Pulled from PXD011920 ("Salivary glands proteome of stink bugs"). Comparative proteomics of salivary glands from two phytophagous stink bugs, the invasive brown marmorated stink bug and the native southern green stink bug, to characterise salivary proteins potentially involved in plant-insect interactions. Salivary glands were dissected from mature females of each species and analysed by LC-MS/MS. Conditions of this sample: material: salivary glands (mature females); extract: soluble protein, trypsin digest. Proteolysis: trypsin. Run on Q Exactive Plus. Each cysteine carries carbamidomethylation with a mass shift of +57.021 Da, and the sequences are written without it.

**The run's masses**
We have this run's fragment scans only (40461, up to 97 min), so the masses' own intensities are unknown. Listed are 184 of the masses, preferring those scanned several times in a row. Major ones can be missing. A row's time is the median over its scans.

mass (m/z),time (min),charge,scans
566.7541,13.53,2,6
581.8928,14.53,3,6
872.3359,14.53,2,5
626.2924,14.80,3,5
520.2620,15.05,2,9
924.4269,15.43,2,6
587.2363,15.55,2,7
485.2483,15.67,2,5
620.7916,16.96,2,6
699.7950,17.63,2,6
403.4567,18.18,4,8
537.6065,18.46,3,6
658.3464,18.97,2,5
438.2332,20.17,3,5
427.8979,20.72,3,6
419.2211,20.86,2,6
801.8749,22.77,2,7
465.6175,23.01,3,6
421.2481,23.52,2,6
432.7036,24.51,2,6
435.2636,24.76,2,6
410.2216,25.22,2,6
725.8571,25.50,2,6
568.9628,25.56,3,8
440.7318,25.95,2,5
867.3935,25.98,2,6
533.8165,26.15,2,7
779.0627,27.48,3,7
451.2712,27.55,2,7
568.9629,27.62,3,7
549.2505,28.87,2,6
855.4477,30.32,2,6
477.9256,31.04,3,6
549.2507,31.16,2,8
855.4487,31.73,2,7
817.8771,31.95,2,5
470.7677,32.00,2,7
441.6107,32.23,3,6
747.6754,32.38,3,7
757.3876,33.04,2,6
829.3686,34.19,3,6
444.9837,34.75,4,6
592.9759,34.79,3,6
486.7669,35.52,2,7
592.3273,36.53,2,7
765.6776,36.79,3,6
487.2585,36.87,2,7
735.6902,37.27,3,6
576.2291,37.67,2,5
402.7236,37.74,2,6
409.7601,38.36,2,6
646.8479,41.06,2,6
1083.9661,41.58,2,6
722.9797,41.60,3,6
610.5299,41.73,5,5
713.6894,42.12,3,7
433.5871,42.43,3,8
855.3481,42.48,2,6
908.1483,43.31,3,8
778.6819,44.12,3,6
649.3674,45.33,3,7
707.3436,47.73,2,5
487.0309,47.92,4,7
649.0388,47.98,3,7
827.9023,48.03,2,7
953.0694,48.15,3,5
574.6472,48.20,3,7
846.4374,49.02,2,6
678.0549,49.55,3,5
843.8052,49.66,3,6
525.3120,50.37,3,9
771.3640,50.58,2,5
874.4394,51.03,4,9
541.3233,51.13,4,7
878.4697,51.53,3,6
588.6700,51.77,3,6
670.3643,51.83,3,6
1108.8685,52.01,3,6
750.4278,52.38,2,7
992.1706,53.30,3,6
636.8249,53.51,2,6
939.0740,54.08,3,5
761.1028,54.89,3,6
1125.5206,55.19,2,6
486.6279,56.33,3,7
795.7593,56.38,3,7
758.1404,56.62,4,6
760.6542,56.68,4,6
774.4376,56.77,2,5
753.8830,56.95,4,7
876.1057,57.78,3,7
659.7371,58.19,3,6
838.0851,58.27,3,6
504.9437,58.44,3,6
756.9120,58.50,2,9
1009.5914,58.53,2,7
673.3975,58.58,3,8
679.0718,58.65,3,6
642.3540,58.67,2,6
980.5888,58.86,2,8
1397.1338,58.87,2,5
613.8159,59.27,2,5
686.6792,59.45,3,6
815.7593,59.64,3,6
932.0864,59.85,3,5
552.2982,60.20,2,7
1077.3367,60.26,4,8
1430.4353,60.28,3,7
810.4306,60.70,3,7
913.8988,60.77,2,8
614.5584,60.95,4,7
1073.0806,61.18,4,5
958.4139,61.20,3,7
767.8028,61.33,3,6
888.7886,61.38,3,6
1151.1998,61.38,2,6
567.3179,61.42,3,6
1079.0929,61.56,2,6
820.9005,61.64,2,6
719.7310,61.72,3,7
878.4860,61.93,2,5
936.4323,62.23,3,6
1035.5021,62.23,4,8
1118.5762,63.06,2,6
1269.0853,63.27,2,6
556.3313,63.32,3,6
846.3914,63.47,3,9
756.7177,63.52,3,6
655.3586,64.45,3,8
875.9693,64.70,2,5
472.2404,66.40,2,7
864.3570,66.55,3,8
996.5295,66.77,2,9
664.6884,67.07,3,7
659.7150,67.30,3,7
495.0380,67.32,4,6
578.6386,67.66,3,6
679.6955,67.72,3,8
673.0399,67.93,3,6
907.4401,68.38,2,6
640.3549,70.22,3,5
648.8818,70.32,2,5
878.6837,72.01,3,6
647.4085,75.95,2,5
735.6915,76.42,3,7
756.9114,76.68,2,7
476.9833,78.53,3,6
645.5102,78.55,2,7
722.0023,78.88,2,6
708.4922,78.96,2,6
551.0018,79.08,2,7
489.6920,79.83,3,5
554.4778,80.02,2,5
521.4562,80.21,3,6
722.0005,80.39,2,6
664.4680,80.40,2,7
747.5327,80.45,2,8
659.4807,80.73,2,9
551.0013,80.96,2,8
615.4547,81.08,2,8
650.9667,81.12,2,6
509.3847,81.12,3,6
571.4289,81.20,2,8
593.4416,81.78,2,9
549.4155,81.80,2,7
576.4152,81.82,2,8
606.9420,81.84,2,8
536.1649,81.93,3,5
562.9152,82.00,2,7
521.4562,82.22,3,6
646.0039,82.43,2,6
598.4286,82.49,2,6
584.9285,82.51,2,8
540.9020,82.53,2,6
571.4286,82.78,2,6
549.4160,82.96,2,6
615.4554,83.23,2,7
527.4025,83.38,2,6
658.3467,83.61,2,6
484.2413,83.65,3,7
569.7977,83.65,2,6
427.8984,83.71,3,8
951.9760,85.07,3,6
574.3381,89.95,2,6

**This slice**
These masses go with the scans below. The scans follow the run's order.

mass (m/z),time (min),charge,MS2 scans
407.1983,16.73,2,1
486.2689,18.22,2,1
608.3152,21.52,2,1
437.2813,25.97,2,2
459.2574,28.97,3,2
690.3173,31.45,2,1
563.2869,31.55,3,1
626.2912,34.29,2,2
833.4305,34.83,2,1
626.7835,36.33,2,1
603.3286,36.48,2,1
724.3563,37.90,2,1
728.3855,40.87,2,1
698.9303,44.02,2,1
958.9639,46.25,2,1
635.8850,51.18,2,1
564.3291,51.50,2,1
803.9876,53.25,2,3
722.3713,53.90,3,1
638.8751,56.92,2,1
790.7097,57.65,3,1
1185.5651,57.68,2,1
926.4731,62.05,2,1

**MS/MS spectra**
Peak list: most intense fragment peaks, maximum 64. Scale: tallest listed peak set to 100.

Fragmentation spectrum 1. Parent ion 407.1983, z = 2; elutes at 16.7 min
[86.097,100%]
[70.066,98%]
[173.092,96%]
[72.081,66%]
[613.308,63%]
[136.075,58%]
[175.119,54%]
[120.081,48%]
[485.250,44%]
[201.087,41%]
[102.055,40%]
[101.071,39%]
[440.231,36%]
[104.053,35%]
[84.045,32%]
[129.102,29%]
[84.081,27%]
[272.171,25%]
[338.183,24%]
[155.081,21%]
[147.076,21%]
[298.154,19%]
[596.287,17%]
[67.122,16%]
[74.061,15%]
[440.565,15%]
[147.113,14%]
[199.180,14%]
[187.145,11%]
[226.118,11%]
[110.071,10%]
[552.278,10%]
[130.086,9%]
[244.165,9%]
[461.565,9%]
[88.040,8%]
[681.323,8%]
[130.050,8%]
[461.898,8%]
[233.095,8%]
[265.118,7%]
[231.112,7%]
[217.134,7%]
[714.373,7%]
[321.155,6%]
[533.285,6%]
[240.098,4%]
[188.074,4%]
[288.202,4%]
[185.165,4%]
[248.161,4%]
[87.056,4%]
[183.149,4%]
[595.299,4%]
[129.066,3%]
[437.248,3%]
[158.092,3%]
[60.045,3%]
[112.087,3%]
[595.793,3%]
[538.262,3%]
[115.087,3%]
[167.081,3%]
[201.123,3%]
Sequence: not identified

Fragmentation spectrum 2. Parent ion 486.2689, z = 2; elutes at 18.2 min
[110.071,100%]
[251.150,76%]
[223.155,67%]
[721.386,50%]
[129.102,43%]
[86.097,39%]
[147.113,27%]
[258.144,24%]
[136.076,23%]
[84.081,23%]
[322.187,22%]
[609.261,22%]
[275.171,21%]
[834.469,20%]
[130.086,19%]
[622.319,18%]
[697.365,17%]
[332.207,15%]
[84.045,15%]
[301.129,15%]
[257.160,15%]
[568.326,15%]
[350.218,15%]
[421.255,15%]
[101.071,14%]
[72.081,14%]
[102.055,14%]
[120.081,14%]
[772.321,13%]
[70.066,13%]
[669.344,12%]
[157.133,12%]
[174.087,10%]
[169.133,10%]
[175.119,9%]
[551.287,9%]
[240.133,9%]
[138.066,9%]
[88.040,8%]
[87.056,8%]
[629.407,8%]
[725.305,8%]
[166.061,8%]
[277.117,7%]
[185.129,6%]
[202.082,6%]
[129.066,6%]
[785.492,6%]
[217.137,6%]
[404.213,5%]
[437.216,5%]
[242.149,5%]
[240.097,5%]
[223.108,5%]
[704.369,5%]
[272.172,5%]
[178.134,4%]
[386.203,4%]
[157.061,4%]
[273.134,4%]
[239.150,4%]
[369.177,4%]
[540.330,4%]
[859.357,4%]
Sequence: HLVAFEQK (prob. 99%)
Fragment matches: 110.071 (immonium H); 251.150 (b2); 223.155 (a2); 721.386 (y6); 129.102 (y1-18); 86.097 (immonium L/I); 147.113 (y1); 258.144 (y2-17); 84.081 (immonium K-17); 275.171 (y2); 834.469 (y7); 130.086 (y1-17); 622.319 (y5); 697.365 (b6); 332.207 (b3-18); 84.045 (immonium E-18); 257.160 (y2-18); 568.326 (b5); 350.218 (b3); 421.255 (b4); 101.071 (immonium Q); 72.081 (immonium V); 102.055 (immonium E); 120.081 (immonium F); 551.287 (y4); 277.117 (FE internal); 404.213 (y3); 386.203 (y3-18); 540.330 (a5)

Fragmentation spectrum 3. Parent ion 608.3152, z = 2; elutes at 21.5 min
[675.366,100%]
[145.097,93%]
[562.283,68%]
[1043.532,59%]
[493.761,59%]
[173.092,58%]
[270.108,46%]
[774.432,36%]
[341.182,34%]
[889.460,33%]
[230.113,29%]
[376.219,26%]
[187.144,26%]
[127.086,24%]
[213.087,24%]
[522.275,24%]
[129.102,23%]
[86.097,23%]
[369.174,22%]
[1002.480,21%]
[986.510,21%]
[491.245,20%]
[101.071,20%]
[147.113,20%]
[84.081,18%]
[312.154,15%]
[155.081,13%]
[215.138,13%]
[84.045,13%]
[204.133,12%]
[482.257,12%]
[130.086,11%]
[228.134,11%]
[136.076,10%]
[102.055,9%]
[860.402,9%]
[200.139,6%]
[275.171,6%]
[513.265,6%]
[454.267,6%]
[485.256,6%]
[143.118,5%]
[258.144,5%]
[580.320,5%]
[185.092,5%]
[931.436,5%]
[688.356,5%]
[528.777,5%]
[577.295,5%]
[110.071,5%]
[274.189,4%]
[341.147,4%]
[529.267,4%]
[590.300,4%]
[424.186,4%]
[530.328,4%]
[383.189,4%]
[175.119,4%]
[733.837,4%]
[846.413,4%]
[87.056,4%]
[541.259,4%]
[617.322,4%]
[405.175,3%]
Sequence: TAGPDVLADTQK (prob. 99%)
Fragment matches: 675.366 (y6); 145.097 (a2); 562.283 (y5); 1043.532 (y10); 493.761 (y9^2); 173.092 (b2); 270.108 (GPD internal); 774.432 (y7); 889.460 (y8); 230.113 (b3); 376.219 (y3); 213.087 (PD internal); 522.275 (y10^2); 129.102 (y1-18); 86.097 (immonium L/I); 369.174 (GPDV internal); 986.510 (y9); 491.245 (y4); 101.071 (immonium Q); 147.113 (y1); 84.081 (immonium K-17); 312.154 (PDV internal); 155.081 (b2-18); 84.045 (immonium Q-17); 130.086 (y1-17); 275.171 (y2); 513.265 (y10-18^2); 258.144 (y2-17); 185.092 (PD-28 internal); 341.147 (AGPD internal); 424.186 (b5-18); 541.259 (b6)

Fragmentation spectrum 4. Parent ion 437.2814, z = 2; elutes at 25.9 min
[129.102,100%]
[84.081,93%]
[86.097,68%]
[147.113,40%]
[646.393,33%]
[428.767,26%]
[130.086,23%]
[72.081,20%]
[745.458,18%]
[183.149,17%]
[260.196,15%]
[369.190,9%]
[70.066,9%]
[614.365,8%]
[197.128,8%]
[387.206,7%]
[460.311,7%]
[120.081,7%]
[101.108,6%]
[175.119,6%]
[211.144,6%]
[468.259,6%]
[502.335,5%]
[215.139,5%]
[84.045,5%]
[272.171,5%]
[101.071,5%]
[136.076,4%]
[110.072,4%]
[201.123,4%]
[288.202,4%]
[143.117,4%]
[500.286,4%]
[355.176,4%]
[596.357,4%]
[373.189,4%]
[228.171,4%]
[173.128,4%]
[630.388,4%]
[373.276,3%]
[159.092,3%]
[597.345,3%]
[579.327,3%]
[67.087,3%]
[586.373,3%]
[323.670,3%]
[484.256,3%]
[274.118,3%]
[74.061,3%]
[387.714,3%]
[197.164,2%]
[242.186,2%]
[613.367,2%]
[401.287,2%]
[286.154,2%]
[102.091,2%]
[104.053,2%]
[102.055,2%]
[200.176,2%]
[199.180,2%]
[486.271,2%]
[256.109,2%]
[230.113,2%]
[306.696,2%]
Sequence: KVWSIIK (prob. 99%)
Fragment matches: 129.102 (y1-18); 84.081 (immonium K-17); 86.097 (immonium L/I); 147.113 (y1); 646.393 (y5); 428.767 (parent-17^2); 130.086 (y1-17); 72.081 (immonium V); 745.458 (y6); 260.196 (y2); 614.365 (b5); 460.311 (y4); 101.108 (a1); 211.144 (b2-17); 201.123 (SI internal); 500.286 (WSII internal); 355.176 (VWS-18 internal); 596.357 (b5-18); 373.189 (VWS internal); 228.171 (b2); 173.128 (SI-28 internal); 373.276 (y3); 159.092 (immonium W); 597.345 (b5-17); 586.373 (a5); 484.256 (b4-17); 274.118 (WS internal); 242.186 (y2-18); 286.154 (VW internal); 200.176 (a2); 486.271 (VWSI internal); 256.109 (WS-18 internal)

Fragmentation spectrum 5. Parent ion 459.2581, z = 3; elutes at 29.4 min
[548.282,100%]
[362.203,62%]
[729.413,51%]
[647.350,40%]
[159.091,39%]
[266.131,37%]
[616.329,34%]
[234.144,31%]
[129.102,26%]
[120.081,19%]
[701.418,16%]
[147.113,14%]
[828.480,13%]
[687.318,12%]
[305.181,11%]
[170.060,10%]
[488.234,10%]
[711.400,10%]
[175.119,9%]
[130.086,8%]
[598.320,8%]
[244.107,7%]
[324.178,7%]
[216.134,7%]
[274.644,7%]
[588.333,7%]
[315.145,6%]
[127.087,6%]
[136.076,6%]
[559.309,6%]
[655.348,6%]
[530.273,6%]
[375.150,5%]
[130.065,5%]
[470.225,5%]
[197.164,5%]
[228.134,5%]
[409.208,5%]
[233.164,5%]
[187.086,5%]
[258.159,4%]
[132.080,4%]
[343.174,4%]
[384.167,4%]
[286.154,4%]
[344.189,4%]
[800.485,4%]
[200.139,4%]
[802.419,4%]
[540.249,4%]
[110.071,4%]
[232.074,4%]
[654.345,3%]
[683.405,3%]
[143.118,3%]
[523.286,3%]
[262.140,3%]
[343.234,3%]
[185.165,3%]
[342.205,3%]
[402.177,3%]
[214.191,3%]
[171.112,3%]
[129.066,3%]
Sequence: KITTDGLVWGASK (prob. 99%)
Fragment matches: 548.282 (y5); 362.203 (y4); 729.413 (b7); 647.350 (y6); 159.091 (immonium W); 266.131 (y5-17^2); 616.329 (b6); 234.144 (y2); 129.102 (y1-18); 701.418 (a7); 147.113 (y1); 828.480 (b8); 305.181 (y3); 711.400 (b7-18); 130.086 (y1-17); 598.320 (b6-18); 244.107 (WG internal); 324.178 (y6^2); 216.134 (y2-18); 274.644 (y5^2); 588.333 (a6); 315.145 (WGA internal); 559.309 (b5); 530.273 (y5-18); 375.150 (TTDG internal); 258.159 (VW-28 internal); 343.174 (VWG internal); 286.154 (VW internal); 344.189 (y4-18); 800.485 (a8); 143.118 (GL-28 internal); 343.234 (b3); 402.177 (WGAS internal); 214.191 (a2); 171.112 (GL internal); 129.066 (GA internal)

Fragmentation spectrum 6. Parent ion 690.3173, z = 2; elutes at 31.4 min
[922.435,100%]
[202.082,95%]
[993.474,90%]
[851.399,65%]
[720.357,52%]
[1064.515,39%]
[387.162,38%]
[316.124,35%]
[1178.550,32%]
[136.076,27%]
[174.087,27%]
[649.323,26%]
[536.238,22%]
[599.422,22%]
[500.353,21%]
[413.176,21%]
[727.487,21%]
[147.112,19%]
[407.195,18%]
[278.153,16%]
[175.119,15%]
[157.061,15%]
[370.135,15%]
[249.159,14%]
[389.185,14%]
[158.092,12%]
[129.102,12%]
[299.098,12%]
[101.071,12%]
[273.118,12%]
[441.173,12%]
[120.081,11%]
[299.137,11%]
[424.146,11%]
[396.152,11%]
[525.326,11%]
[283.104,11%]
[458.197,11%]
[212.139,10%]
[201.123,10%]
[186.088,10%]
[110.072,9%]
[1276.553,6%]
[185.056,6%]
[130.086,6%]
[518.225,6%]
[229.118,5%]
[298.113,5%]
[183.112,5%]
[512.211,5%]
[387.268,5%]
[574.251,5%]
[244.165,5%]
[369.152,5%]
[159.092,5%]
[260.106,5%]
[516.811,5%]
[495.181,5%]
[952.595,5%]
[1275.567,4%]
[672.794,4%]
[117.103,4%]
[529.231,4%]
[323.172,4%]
Sequence: NSNAAAMAIEEMK (prob. 99%)
Fragment matches: 922.435 (y8); 202.082 (b2); 993.474 (y9); 851.399 (y7); 720.357 (y6); 1064.515 (y10); 387.162 (b4); 316.124 (b3); 1178.550 (y11); 174.087 (a2); 649.323 (y5); 536.238 (y4); 147.112 (y1); 407.195 (y3); 278.153 (y2); 370.135 (b4-17); 389.185 (y3-18); 158.092 (NA-28 internal); 129.102 (y1-18); 299.098 (b3-17); 273.118 (SNA internal); 441.173 (b5-17); 458.197 (b5); 186.088 (NA internal); 185.056 (b2-17); 130.086 (y1-17); 518.225 (y4-18); 298.113 (b3-18); 512.211 (b6-17); 369.152 (b4-18); 529.231 (b6)

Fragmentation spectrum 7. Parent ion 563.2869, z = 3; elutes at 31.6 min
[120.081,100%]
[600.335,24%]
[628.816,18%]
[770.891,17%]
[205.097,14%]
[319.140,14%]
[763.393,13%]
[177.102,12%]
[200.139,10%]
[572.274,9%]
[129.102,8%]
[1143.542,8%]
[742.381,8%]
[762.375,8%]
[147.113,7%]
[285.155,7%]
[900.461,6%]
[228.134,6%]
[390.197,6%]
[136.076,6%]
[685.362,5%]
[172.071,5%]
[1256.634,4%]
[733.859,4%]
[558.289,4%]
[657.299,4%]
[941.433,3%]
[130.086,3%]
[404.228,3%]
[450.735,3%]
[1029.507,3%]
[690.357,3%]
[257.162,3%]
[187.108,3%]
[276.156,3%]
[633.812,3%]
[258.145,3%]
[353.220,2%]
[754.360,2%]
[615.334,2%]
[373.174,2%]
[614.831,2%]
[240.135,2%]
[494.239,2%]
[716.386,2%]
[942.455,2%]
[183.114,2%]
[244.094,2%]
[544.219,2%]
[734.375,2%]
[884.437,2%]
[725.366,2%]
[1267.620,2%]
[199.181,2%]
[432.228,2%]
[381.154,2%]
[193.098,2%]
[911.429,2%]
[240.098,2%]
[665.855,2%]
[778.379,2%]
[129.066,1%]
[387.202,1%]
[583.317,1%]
Sequence: FGNIINEHYPLNEK (prob. 99%)
Fragment matches: 120.081 (immonium F); 600.335 (y5); 628.816 (y10^2); 770.891 (y13^2); 205.097 (b2); 319.140 (b3); 763.393 (y6); 177.102 (a2); 200.139 (NI-28 internal); 572.274 (y9^2); 129.102 (y1-18); 1143.542 (y9); 742.381 (y12^2); 762.375 (b13-18^2); 147.113 (y1); 285.155 (GNI internal); 900.461 (y7); 228.134 (NI internal); 390.197 (y3); 136.076 (immonium Y); 685.362 (y11^2); 172.071 (GN internal); 1256.634 (y10); 733.859 (y12-17^2); 130.086 (y1-17); 404.228 (a4); 450.735 (y7^2); 1029.507 (y8); 276.156 (y2); 258.145 (y2-18); 373.174 (y3-17); 494.239 (INEH internal); 244.094 (NE internal); 544.219 (NEHY internal); 432.228 (b4); 381.154 (NEH internal)

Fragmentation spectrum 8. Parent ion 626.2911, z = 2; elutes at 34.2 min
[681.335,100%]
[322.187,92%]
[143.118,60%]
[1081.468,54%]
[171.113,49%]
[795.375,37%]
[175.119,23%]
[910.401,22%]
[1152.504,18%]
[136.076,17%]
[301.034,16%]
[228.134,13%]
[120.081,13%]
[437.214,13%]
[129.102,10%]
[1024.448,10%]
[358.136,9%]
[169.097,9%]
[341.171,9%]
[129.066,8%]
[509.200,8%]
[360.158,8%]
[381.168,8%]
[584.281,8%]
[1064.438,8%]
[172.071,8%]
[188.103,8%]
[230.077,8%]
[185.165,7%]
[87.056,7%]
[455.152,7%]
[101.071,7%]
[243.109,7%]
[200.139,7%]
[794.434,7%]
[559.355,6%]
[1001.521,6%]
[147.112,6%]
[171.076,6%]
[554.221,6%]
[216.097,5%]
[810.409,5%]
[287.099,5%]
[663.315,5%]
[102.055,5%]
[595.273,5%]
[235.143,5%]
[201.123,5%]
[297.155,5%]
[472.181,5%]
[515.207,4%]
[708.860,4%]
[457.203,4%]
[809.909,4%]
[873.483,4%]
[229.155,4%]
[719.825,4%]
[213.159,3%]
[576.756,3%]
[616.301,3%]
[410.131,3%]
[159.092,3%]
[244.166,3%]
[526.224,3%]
Sequence: VAGNDNPFDFR (prob. 99%)
Fragment matches: 681.335 (y5); 322.187 (y2); 143.118 (a2); 1081.468 (y9); 171.113 (b2); 795.375 (y6); 175.119 (y1); 910.401 (y7); 1152.504 (y10); 228.134 (b3); 120.081 (immonium F); 437.214 (y3); 1024.448 (y8); 358.136 (AGND internal); 341.171 (y5^2); 129.066 (AG internal); 360.158 (PFD internal); 584.281 (y4); 1064.438 (y9-17); 172.071 (GN internal); 230.077 (ND internal); 87.056 (immonium N); 101.071 (AG-28 internal); 243.109 (AGN internal); 200.139 (a3); 554.221 (b6-17); 287.099 (GND internal); 457.203 (b5); 576.756 (y10^2)

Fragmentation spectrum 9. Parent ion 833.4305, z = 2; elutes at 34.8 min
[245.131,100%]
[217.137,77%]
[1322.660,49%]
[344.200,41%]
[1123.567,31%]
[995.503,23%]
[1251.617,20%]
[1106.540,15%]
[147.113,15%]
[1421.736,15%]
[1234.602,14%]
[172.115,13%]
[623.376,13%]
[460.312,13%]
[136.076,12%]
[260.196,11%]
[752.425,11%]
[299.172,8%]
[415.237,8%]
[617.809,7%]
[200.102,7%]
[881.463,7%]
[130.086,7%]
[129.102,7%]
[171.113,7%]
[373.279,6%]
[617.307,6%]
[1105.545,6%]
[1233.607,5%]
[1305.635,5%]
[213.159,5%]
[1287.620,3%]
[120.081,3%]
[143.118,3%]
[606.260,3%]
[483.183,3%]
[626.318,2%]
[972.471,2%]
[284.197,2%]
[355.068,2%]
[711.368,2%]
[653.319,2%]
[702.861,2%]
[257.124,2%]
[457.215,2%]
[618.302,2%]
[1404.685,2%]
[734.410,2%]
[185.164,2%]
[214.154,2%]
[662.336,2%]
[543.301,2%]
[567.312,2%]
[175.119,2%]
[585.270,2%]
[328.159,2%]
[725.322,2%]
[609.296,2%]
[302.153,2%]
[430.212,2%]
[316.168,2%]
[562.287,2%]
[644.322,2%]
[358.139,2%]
Sequence: MLVAQQNEEYSLIK (prob. 99%)
Fragment matches: 245.131 (b2); 217.137 (a2); 1322.660 (y11); 344.200 (b3); 1123.567 (y9); 995.503 (y8); 1251.617 (y10); 1106.540 (y9-17); 147.113 (y1); 1421.736 (y12); 1234.602 (y10-17); 623.376 (y5); 460.312 (y4); 136.076 (immonium Y); 260.196 (y2); 752.425 (y6); 299.172 (VAQ internal); 415.237 (b4); 617.809 (y10-17^2); 200.102 (AQ internal); 881.463 (y7); 130.086 (y1-17); 129.102 (y1-18); 171.113 (VA internal); 373.279 (y3); 617.307 (y10-18^2); 1105.545 (y9-18); 1233.607 (y10-18); 1305.635 (y11-17); 213.159 (LV internal); 143.118 (VA-28 internal); 626.318 (y10^2); 284.197 (LVA internal); 711.368 (y12^2); 653.319 (y11-17^2); 702.861 (y12-17^2); 257.124 (QQ internal); 1404.685 (y12-17); 734.410 (y6-18); 185.164 (LV-28 internal); 543.301 (b5); 328.159 (AQQ internal); 562.287 (y9^2)

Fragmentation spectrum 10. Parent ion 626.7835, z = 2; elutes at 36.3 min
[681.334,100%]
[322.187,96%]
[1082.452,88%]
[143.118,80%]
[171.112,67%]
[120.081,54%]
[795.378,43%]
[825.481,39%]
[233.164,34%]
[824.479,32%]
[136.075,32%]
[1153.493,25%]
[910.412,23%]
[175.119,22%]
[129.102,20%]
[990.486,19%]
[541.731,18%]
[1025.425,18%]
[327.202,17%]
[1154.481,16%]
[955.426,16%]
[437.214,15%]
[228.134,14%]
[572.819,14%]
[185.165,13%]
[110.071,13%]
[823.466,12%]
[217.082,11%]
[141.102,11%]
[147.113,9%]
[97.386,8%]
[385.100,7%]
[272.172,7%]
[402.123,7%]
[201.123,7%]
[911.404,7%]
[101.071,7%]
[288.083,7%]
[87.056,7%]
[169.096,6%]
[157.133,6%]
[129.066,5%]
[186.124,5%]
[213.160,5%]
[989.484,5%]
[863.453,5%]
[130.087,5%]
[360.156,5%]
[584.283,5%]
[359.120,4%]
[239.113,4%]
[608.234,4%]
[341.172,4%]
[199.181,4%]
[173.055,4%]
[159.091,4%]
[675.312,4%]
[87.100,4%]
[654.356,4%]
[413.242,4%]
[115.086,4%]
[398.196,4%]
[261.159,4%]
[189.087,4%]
Relative to scan 8, this peptide measures about 0.98 Da heavier. Shared peaks include that scan's y1, y2, y3, y4, y5, y5^2, y6 and y7. Moved by the same mass: that scan's y8 to 1025.425, y9 to 1082.452, y10 to 1153.493.
Sequence: VAGN(+0.98)DNPFDFR (prob. 99%)
Fragment matches: 681.334 (y5); 322.187 (y2); 1082.452 (y9); 143.118 (a2); 171.112 (b2); 120.081 (immonium F); 795.378 (y6); 1153.493 (y10); 910.412 (y7); 175.119 (y1); 541.731 (y9^2); 1025.425 (y8); 437.214 (y3); 228.134 (b3); 402.123 (GN(+0.98)DN internal); 101.071 (AG-28 internal); 288.083 (GN(+0.98)D internal); 87.056 (immonium N); 129.066 (AG internal); 360.156 (PFD internal); 584.283 (y4); 359.120 (AGN(+0.98)D internal); 341.172 (y5^2); 173.055 (GN(+0.98) internal); 398.196 (y6^2)

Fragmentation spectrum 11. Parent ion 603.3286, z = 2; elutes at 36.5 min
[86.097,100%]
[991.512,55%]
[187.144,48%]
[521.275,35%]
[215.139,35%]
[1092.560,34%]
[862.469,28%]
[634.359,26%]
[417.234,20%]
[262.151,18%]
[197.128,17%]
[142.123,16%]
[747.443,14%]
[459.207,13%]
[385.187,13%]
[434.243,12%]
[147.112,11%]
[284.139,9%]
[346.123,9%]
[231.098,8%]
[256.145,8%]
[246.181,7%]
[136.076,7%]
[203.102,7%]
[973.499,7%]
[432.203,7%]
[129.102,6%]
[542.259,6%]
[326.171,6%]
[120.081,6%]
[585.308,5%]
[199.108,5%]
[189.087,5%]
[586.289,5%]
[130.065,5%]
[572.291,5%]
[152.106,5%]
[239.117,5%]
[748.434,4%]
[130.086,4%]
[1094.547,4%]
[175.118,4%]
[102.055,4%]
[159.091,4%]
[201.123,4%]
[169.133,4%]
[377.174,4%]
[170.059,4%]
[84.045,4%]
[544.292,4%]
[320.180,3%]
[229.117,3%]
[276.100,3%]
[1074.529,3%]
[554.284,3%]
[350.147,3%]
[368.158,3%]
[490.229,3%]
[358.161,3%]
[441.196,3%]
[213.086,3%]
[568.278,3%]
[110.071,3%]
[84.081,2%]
Sequence: ITEDLISGMVK (prob. 99%)
Fragment matches: 86.097 (immonium L/I); 991.512 (y9); 187.144 (a2); 521.275 (y5); 215.139 (b2); 1092.560 (y10); 862.469 (y8); 634.359 (y6); 197.128 (b2-18); 747.443 (y7); 459.207 (b4); 434.243 (y4); 147.112 (y1); 346.123 (TED internal); 231.098 (TE internal); 246.181 (y2); 203.102 (TE-28 internal); 973.499 (y9-18); 129.102 (y1-18); 326.171 (b3-18); 572.291 (b5); 130.086 (y1-17); 102.055 (immonium E); 201.123 (IS internal); 84.045 (immonium E-18); 229.117 (DL internal); 276.100 (SGM internal); 554.284 (b5-18); 358.161 (EDL internal); 441.196 (b4-18); 213.086 (TE-18 internal); 84.081 (immonium K-17)

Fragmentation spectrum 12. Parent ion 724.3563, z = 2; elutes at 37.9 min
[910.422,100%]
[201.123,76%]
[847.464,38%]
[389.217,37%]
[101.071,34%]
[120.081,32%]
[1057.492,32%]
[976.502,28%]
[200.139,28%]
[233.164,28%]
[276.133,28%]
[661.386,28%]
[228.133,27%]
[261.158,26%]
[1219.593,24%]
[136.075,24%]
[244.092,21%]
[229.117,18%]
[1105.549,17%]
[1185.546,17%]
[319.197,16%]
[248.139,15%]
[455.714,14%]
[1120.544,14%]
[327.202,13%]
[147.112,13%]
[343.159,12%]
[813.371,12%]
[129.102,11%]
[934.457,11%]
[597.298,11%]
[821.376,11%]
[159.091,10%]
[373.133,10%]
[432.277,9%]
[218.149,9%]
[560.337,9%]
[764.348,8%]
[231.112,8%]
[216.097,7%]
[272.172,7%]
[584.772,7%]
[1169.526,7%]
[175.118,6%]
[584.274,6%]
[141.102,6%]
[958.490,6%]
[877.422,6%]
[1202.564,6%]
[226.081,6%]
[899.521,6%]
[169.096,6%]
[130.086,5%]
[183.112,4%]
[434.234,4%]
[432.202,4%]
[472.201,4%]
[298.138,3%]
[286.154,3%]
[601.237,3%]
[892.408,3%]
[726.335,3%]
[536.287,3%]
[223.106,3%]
Sequence: DINEEWTQLTAK (prob. 99%)
Fragment matches: 201.123 (a2); 847.464 (y7); 101.071 (immonium Q); 976.502 (y8); 200.139 (y2-18); 661.386 (y6); 1219.593 (y10); 229.117 (b2); 1105.549 (y9); 319.197 (y3); 147.112 (y1); 343.159 (b3); 129.102 (y1-18); 159.091 (immonium W); 373.133 (NEE internal); 432.277 (y4); 218.149 (y2); 560.337 (y5); 958.490 (y8-18); 1202.564 (y10-17); 130.086 (y1-17); 472.201 (b4); 601.237 (b5)

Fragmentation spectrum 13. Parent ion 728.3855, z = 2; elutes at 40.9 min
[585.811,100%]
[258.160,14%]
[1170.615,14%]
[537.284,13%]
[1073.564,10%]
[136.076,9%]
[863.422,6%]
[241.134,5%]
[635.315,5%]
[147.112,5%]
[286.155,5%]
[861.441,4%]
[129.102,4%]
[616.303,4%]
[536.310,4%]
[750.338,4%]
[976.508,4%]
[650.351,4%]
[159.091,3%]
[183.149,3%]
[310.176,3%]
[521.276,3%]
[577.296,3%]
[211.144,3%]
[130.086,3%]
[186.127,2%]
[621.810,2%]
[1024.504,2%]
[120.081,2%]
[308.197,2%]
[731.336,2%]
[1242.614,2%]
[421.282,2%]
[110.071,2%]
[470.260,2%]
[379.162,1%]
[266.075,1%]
Sequence: WVPPLIDNPNYK (prob. 99%)
Fragment matches: 585.811 (y10^2); 258.160 (a2); 1170.615 (y10); 537.284 (y9^2); 1073.564 (y9); 136.076 (immonium Y); 863.422 (y7); 635.315 (y5); 147.112 (y1); 286.155 (b2); 129.102 (y1-18); 536.310 (PPLID internal); 750.338 (y6); 976.508 (y8); 650.351 (PPLIDN internal); 159.091 (immonium W); 183.149 (PL-28 internal); 310.176 (y2); 521.276 (y4); 577.296 (y10-17^2); 211.144 (PL internal); 130.086 (y1-17); 308.197 (PPL internal); 421.282 (PPLI internal)

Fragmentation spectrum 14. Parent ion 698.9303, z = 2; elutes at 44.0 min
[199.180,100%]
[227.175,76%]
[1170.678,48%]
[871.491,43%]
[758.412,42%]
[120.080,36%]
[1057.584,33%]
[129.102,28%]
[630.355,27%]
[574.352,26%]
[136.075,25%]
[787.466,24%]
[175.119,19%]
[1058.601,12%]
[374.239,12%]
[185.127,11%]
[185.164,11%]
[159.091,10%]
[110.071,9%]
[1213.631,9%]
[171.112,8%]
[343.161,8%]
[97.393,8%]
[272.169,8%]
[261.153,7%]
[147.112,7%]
Sequence: IILGNVNVSILNK (prob. 98%)
Fragment matches: 199.180 (a2); 227.175 (b2); 1170.678 (y11); 1057.584 (y10); 129.102 (y1-18); 574.352 (y5); 787.466 (y7); 374.239 (y3); 171.112 (LG internal); 261.153 (y2); 147.112 (y1)

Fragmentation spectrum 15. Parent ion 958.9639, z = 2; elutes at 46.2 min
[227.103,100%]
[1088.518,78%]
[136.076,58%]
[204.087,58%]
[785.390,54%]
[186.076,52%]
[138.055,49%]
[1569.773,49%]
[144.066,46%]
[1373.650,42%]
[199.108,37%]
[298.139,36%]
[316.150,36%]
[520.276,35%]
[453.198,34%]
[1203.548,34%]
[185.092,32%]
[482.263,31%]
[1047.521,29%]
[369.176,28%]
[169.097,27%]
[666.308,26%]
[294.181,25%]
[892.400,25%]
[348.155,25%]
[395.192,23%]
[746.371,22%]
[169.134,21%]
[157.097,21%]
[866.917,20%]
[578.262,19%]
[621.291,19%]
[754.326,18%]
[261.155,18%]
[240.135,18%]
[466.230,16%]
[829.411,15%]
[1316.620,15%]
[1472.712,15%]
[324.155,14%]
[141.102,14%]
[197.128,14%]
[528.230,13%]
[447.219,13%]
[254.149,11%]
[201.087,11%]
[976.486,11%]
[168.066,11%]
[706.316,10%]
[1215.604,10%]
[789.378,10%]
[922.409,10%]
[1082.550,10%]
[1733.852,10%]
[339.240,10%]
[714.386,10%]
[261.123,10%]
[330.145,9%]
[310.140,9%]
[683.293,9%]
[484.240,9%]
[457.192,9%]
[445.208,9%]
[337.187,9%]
Sequence: SPYPVGIDPVWQMADNK (prob. 99%)
Fragment matches: 1088.518 (y9); 136.076 (immonium Y); 785.390 (y14^2); 1569.773 (y14); 1373.650 (y12); 1203.548 (y10); 185.092 (b2); 482.263 (PVGID internal); 892.400 (y7); 348.155 (b3); 157.097 (a2); 866.917 (y15^2); 578.262 (y5); 261.155 (y2); 829.411 (b8); 1316.620 (y11); 1472.712 (y13); 447.219 (y4); 254.149 (PVG internal); 706.316 (y6); 714.386 (b7); 330.145 (b3-18); 445.208 (b4)

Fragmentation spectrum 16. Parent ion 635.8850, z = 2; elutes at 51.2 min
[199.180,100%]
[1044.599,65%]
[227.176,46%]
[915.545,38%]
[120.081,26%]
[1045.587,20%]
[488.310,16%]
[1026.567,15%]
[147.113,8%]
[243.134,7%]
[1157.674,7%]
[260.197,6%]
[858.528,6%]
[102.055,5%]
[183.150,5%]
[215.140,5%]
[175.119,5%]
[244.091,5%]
Sequence: LLEGGSLLDIIK (prob. 90%); alternatively ILEDDLKALIK (prob. 5%)
Fragment matches (best match): 199.180 (a2); 1044.599 (y10); 227.176 (b2); 915.545 (y9); 488.310 (y4); 147.113 (y1); 243.134 (LE internal); 1157.674 (y11); 260.197 (y2); 858.528 (y8); 102.055 (immonium E); 215.140 (LE-28 internal); 244.091 (EGG internal)

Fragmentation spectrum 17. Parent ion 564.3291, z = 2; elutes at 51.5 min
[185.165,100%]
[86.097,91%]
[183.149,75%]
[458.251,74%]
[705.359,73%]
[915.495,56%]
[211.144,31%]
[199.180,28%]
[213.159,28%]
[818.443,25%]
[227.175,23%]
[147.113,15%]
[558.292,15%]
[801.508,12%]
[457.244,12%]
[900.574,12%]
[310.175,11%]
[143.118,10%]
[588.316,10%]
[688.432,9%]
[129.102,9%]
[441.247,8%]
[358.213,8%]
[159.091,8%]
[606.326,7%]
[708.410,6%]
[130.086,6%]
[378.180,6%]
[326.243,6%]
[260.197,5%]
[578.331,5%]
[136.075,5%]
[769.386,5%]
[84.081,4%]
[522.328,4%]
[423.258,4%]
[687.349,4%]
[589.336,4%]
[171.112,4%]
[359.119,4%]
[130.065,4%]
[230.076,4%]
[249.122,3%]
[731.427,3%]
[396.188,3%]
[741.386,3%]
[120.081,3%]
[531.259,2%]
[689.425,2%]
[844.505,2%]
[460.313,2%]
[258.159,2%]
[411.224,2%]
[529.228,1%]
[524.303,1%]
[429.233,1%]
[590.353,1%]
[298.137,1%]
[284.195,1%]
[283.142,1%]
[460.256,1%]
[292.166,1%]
Sequence: VIPIFTFYK (prob. 99%)
Fragment matches: 185.165 (a2); 86.097 (immonium L/I); 183.149 (IP-28 internal); 458.251 (y7^2); 705.359 (y5); 915.495 (y7); 211.144 (IP internal); 213.159 (b2); 818.443 (y6); 147.113 (y1); 558.292 (y4); 457.244 (y3); 310.175 (y2); 129.102 (y1-18); 358.213 (PIF internal); 606.326 (PIFTF internal); 130.086 (y1-17); 378.180 (FTF-18 internal); 136.075 (immonium Y); 769.386 (PIFTFY internal); 84.081 (immonium K-17); 687.349 (y5-18); 249.122 (FT internal); 396.188 (FTF internal); 120.081 (immonium F); 292.166 (y2-18)

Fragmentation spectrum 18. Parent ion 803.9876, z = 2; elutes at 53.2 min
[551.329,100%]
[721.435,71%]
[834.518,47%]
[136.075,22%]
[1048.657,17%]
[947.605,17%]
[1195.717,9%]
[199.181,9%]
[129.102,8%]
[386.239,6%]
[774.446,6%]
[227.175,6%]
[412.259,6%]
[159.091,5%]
Sequence: LLGQFTLIGIPPAPR(+14.02) (prob. 85%); alternatively anything else (prob. 15%)
Fragment matches: 551.329 (y5); 721.435 (y7); 834.518 (y8); 1048.657 (y10); 947.605 (y9); 1195.717 (y11); 199.181 (a2); 227.175 (b2); 412.259 (b4)

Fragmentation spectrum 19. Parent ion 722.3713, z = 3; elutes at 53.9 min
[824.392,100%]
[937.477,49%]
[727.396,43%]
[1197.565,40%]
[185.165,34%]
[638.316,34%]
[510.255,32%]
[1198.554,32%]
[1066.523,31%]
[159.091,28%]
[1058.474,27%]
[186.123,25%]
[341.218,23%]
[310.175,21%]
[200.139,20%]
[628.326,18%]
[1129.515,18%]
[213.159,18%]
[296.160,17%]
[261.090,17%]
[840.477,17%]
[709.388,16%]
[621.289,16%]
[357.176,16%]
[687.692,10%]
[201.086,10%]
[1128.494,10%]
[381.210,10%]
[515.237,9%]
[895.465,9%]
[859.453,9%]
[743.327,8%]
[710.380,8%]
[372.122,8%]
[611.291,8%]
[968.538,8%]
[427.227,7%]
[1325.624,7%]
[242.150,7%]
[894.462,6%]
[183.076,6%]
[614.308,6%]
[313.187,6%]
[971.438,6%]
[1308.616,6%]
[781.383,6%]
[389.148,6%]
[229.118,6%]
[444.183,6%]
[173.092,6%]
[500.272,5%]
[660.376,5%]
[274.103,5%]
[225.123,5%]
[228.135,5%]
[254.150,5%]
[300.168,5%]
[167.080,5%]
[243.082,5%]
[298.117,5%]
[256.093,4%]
Sequence: LVQLDSAIQMELWQEAYK (prob. 99%)
Fragment matches: 824.392 (y6); 937.477 (y7); 727.396 (b7); 1197.565 (y9); 185.165 (a2); 638.316 (y5); 510.255 (y4); 1066.523 (y8); 159.091 (immonium W); 341.218 (b3); 310.175 (y2); 200.139 (VQ-28 internal); 213.159 (b2); 261.090 (ME internal); 840.477 (b8); 709.388 (b7-18); 621.289 (y5-17); 357.176 (QLD internal); 201.086 (EA internal); 381.210 (y3); 968.538 (b9); 1325.624 (y10); 242.150 (QL internal); 183.076 (EA-18 internal); 313.187 (AIQ internal); 389.148 (QME internal); 229.118 (LD internal); 173.092 (EA-28 internal); 274.103 (DSA internal); 228.135 (VQ internal); 300.168 (LW internal); 243.082 (ME-18 internal); 256.093 (DSA-18 internal)

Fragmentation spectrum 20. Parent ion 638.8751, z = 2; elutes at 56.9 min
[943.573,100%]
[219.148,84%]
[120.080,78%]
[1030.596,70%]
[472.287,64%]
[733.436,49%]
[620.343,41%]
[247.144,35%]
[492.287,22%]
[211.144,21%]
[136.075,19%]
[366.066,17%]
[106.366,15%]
Sequence: VFSPLLQGLFR (prob. 99%)
Fragment matches: 943.573 (y8); 219.148 (a2); 120.080 (immonium F); 1030.596 (y9); 472.287 (y8^2); 733.436 (y6); 620.343 (y5); 247.144 (b2); 492.287 (y4); 211.144 (PL internal)

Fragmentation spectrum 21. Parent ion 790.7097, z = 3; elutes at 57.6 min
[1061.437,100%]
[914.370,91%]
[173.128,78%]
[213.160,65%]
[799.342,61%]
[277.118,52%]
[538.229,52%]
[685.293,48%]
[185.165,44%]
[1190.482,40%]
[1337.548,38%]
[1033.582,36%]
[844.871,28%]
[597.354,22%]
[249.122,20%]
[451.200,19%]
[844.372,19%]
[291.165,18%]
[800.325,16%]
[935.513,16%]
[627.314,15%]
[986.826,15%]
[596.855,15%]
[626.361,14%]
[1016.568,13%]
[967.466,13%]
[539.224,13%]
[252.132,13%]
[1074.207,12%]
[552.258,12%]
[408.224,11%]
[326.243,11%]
Sequence: LVIWNGPPGVFEFDNFSCGSK (prob. 99%)
Fragment matches: 1061.437 (y9); 914.370 (y8); 213.160 (b2); 799.342 (y7); 277.118 (FE internal); 538.229 (y5); 685.293 (y6); 185.165 (a2); 1190.482 (y10); 1337.548 (y11); 1033.582 (b10); 844.871 (y15^2 iso1); 249.122 (FE-28 internal); 451.200 (y4); 844.372 (y15^2); 291.165 (y3); 627.314 (PPGVFE internal); 626.361 (b5); 1016.568 (b10-17); 326.243 (b3)

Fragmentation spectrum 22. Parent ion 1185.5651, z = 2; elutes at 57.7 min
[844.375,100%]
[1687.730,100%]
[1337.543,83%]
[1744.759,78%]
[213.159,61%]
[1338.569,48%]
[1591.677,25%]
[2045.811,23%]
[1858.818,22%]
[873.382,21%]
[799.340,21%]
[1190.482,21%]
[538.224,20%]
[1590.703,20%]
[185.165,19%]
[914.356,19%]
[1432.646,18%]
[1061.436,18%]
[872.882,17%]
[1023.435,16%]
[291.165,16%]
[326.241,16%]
The same neutral mass as scan 21, in a different charge state and at about the same time. Recurring here: that scan's y3, y5, y7, y8, y9, y10, y11 and y15^2.
Sequence: LVIWNGPPGVFEFDNFSCGSK (prob. 99%)
Fragment matches: 844.375 (y15^2); 1687.730 (y15); 1337.543 (y11); 1744.759 (y16); 213.159 (b2); 1858.818 (y17); 873.382 (y16^2 iso1); 799.340 (y7); 1190.482 (y10); 538.224 (y5); 1590.703 (y14); 185.165 (a2); 914.356 (y8); 1061.436 (y9); 872.882 (y16^2); 291.165 (y3); 326.241 (b3)

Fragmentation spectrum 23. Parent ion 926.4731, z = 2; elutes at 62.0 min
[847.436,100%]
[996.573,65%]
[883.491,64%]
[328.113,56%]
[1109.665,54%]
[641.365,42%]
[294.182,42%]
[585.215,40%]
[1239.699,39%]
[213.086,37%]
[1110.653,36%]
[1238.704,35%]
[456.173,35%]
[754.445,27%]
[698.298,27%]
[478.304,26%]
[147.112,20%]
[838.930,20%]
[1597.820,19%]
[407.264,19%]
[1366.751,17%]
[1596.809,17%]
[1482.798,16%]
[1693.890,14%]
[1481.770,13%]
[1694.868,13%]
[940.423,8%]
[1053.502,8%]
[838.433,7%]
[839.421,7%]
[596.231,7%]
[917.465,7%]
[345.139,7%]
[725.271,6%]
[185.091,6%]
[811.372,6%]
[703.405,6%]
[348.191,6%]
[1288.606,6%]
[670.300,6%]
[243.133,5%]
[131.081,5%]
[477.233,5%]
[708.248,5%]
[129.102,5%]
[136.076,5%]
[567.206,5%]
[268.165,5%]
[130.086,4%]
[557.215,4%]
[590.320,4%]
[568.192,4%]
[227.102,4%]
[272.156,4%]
Sequence: GTPDDQELLEIYALFK (prob. 99%)
Fragment matches: 847.436 (y14^2); 996.573 (y8); 883.491 (y7); 328.113 (PDD internal); 1109.665 (y9); 641.365 (y5); 294.182 (y2); 585.215 (PDDQE internal); 1239.699 (y10 iso1); 213.086 (PD internal); 1238.704 (y10); 456.173 (PDDQ internal); 754.445 (y6); 698.298 (PDDQEL internal); 478.304 (y4); 147.112 (y1); 838.930 (y14-17^2); 1597.820 (y13 iso1); 407.264 (y3); 1366.751 (y11); 1596.809 (y13); 1693.890 (y14); 1481.770 (y12); 838.433 (y14-18^2); 596.231 (b6-18); 917.465 (parent-18^2); 725.271 (b7-18); 185.091 (PD-28 internal); 348.191 (IYA internal); 243.133 (EL internal); 131.081 (a2); 477.233 (EIYA internal); 129.102 (y1-18); 136.076 (immonium Y); 130.086 (y1-17)

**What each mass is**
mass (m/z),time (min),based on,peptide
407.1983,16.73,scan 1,not assigned
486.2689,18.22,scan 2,HLVAFEQK
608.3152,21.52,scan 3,TAGPDVLADTQK
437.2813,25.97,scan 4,KVWSIIK
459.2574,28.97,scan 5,KITTDGLVWGASK
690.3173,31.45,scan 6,NSNAAAMAIEEMK
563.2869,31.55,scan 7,FGNIINEHYPLNEK
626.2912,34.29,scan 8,VAGNDNPFDFR
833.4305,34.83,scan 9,MLVAQQNEEYSLIK
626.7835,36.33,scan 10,VAGN(+0.98)DNPFDFR
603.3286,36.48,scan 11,ITEDLISGMVK
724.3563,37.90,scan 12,DINEEWTQLTAK
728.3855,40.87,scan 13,WVPPLIDNPNYK
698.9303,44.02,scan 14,IILGNVNVSILNK
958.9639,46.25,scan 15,SPYPVGIDPVWQMADNK
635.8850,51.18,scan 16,LLEGGSLLDIIK
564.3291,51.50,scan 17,VIPIFTFYK
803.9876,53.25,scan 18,LLGQFTLIGIPPAPR(+14.02)
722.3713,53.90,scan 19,LVQLDSAIQMELWQEAYK
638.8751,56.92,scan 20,VFSPLLQGLFR
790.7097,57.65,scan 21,LVIWNGPPGVFEFDNFSCGSK
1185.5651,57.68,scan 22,LVIWNGPPGVFEFDNFSCGSK
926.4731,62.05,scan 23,GTPDDQELLEIYALFK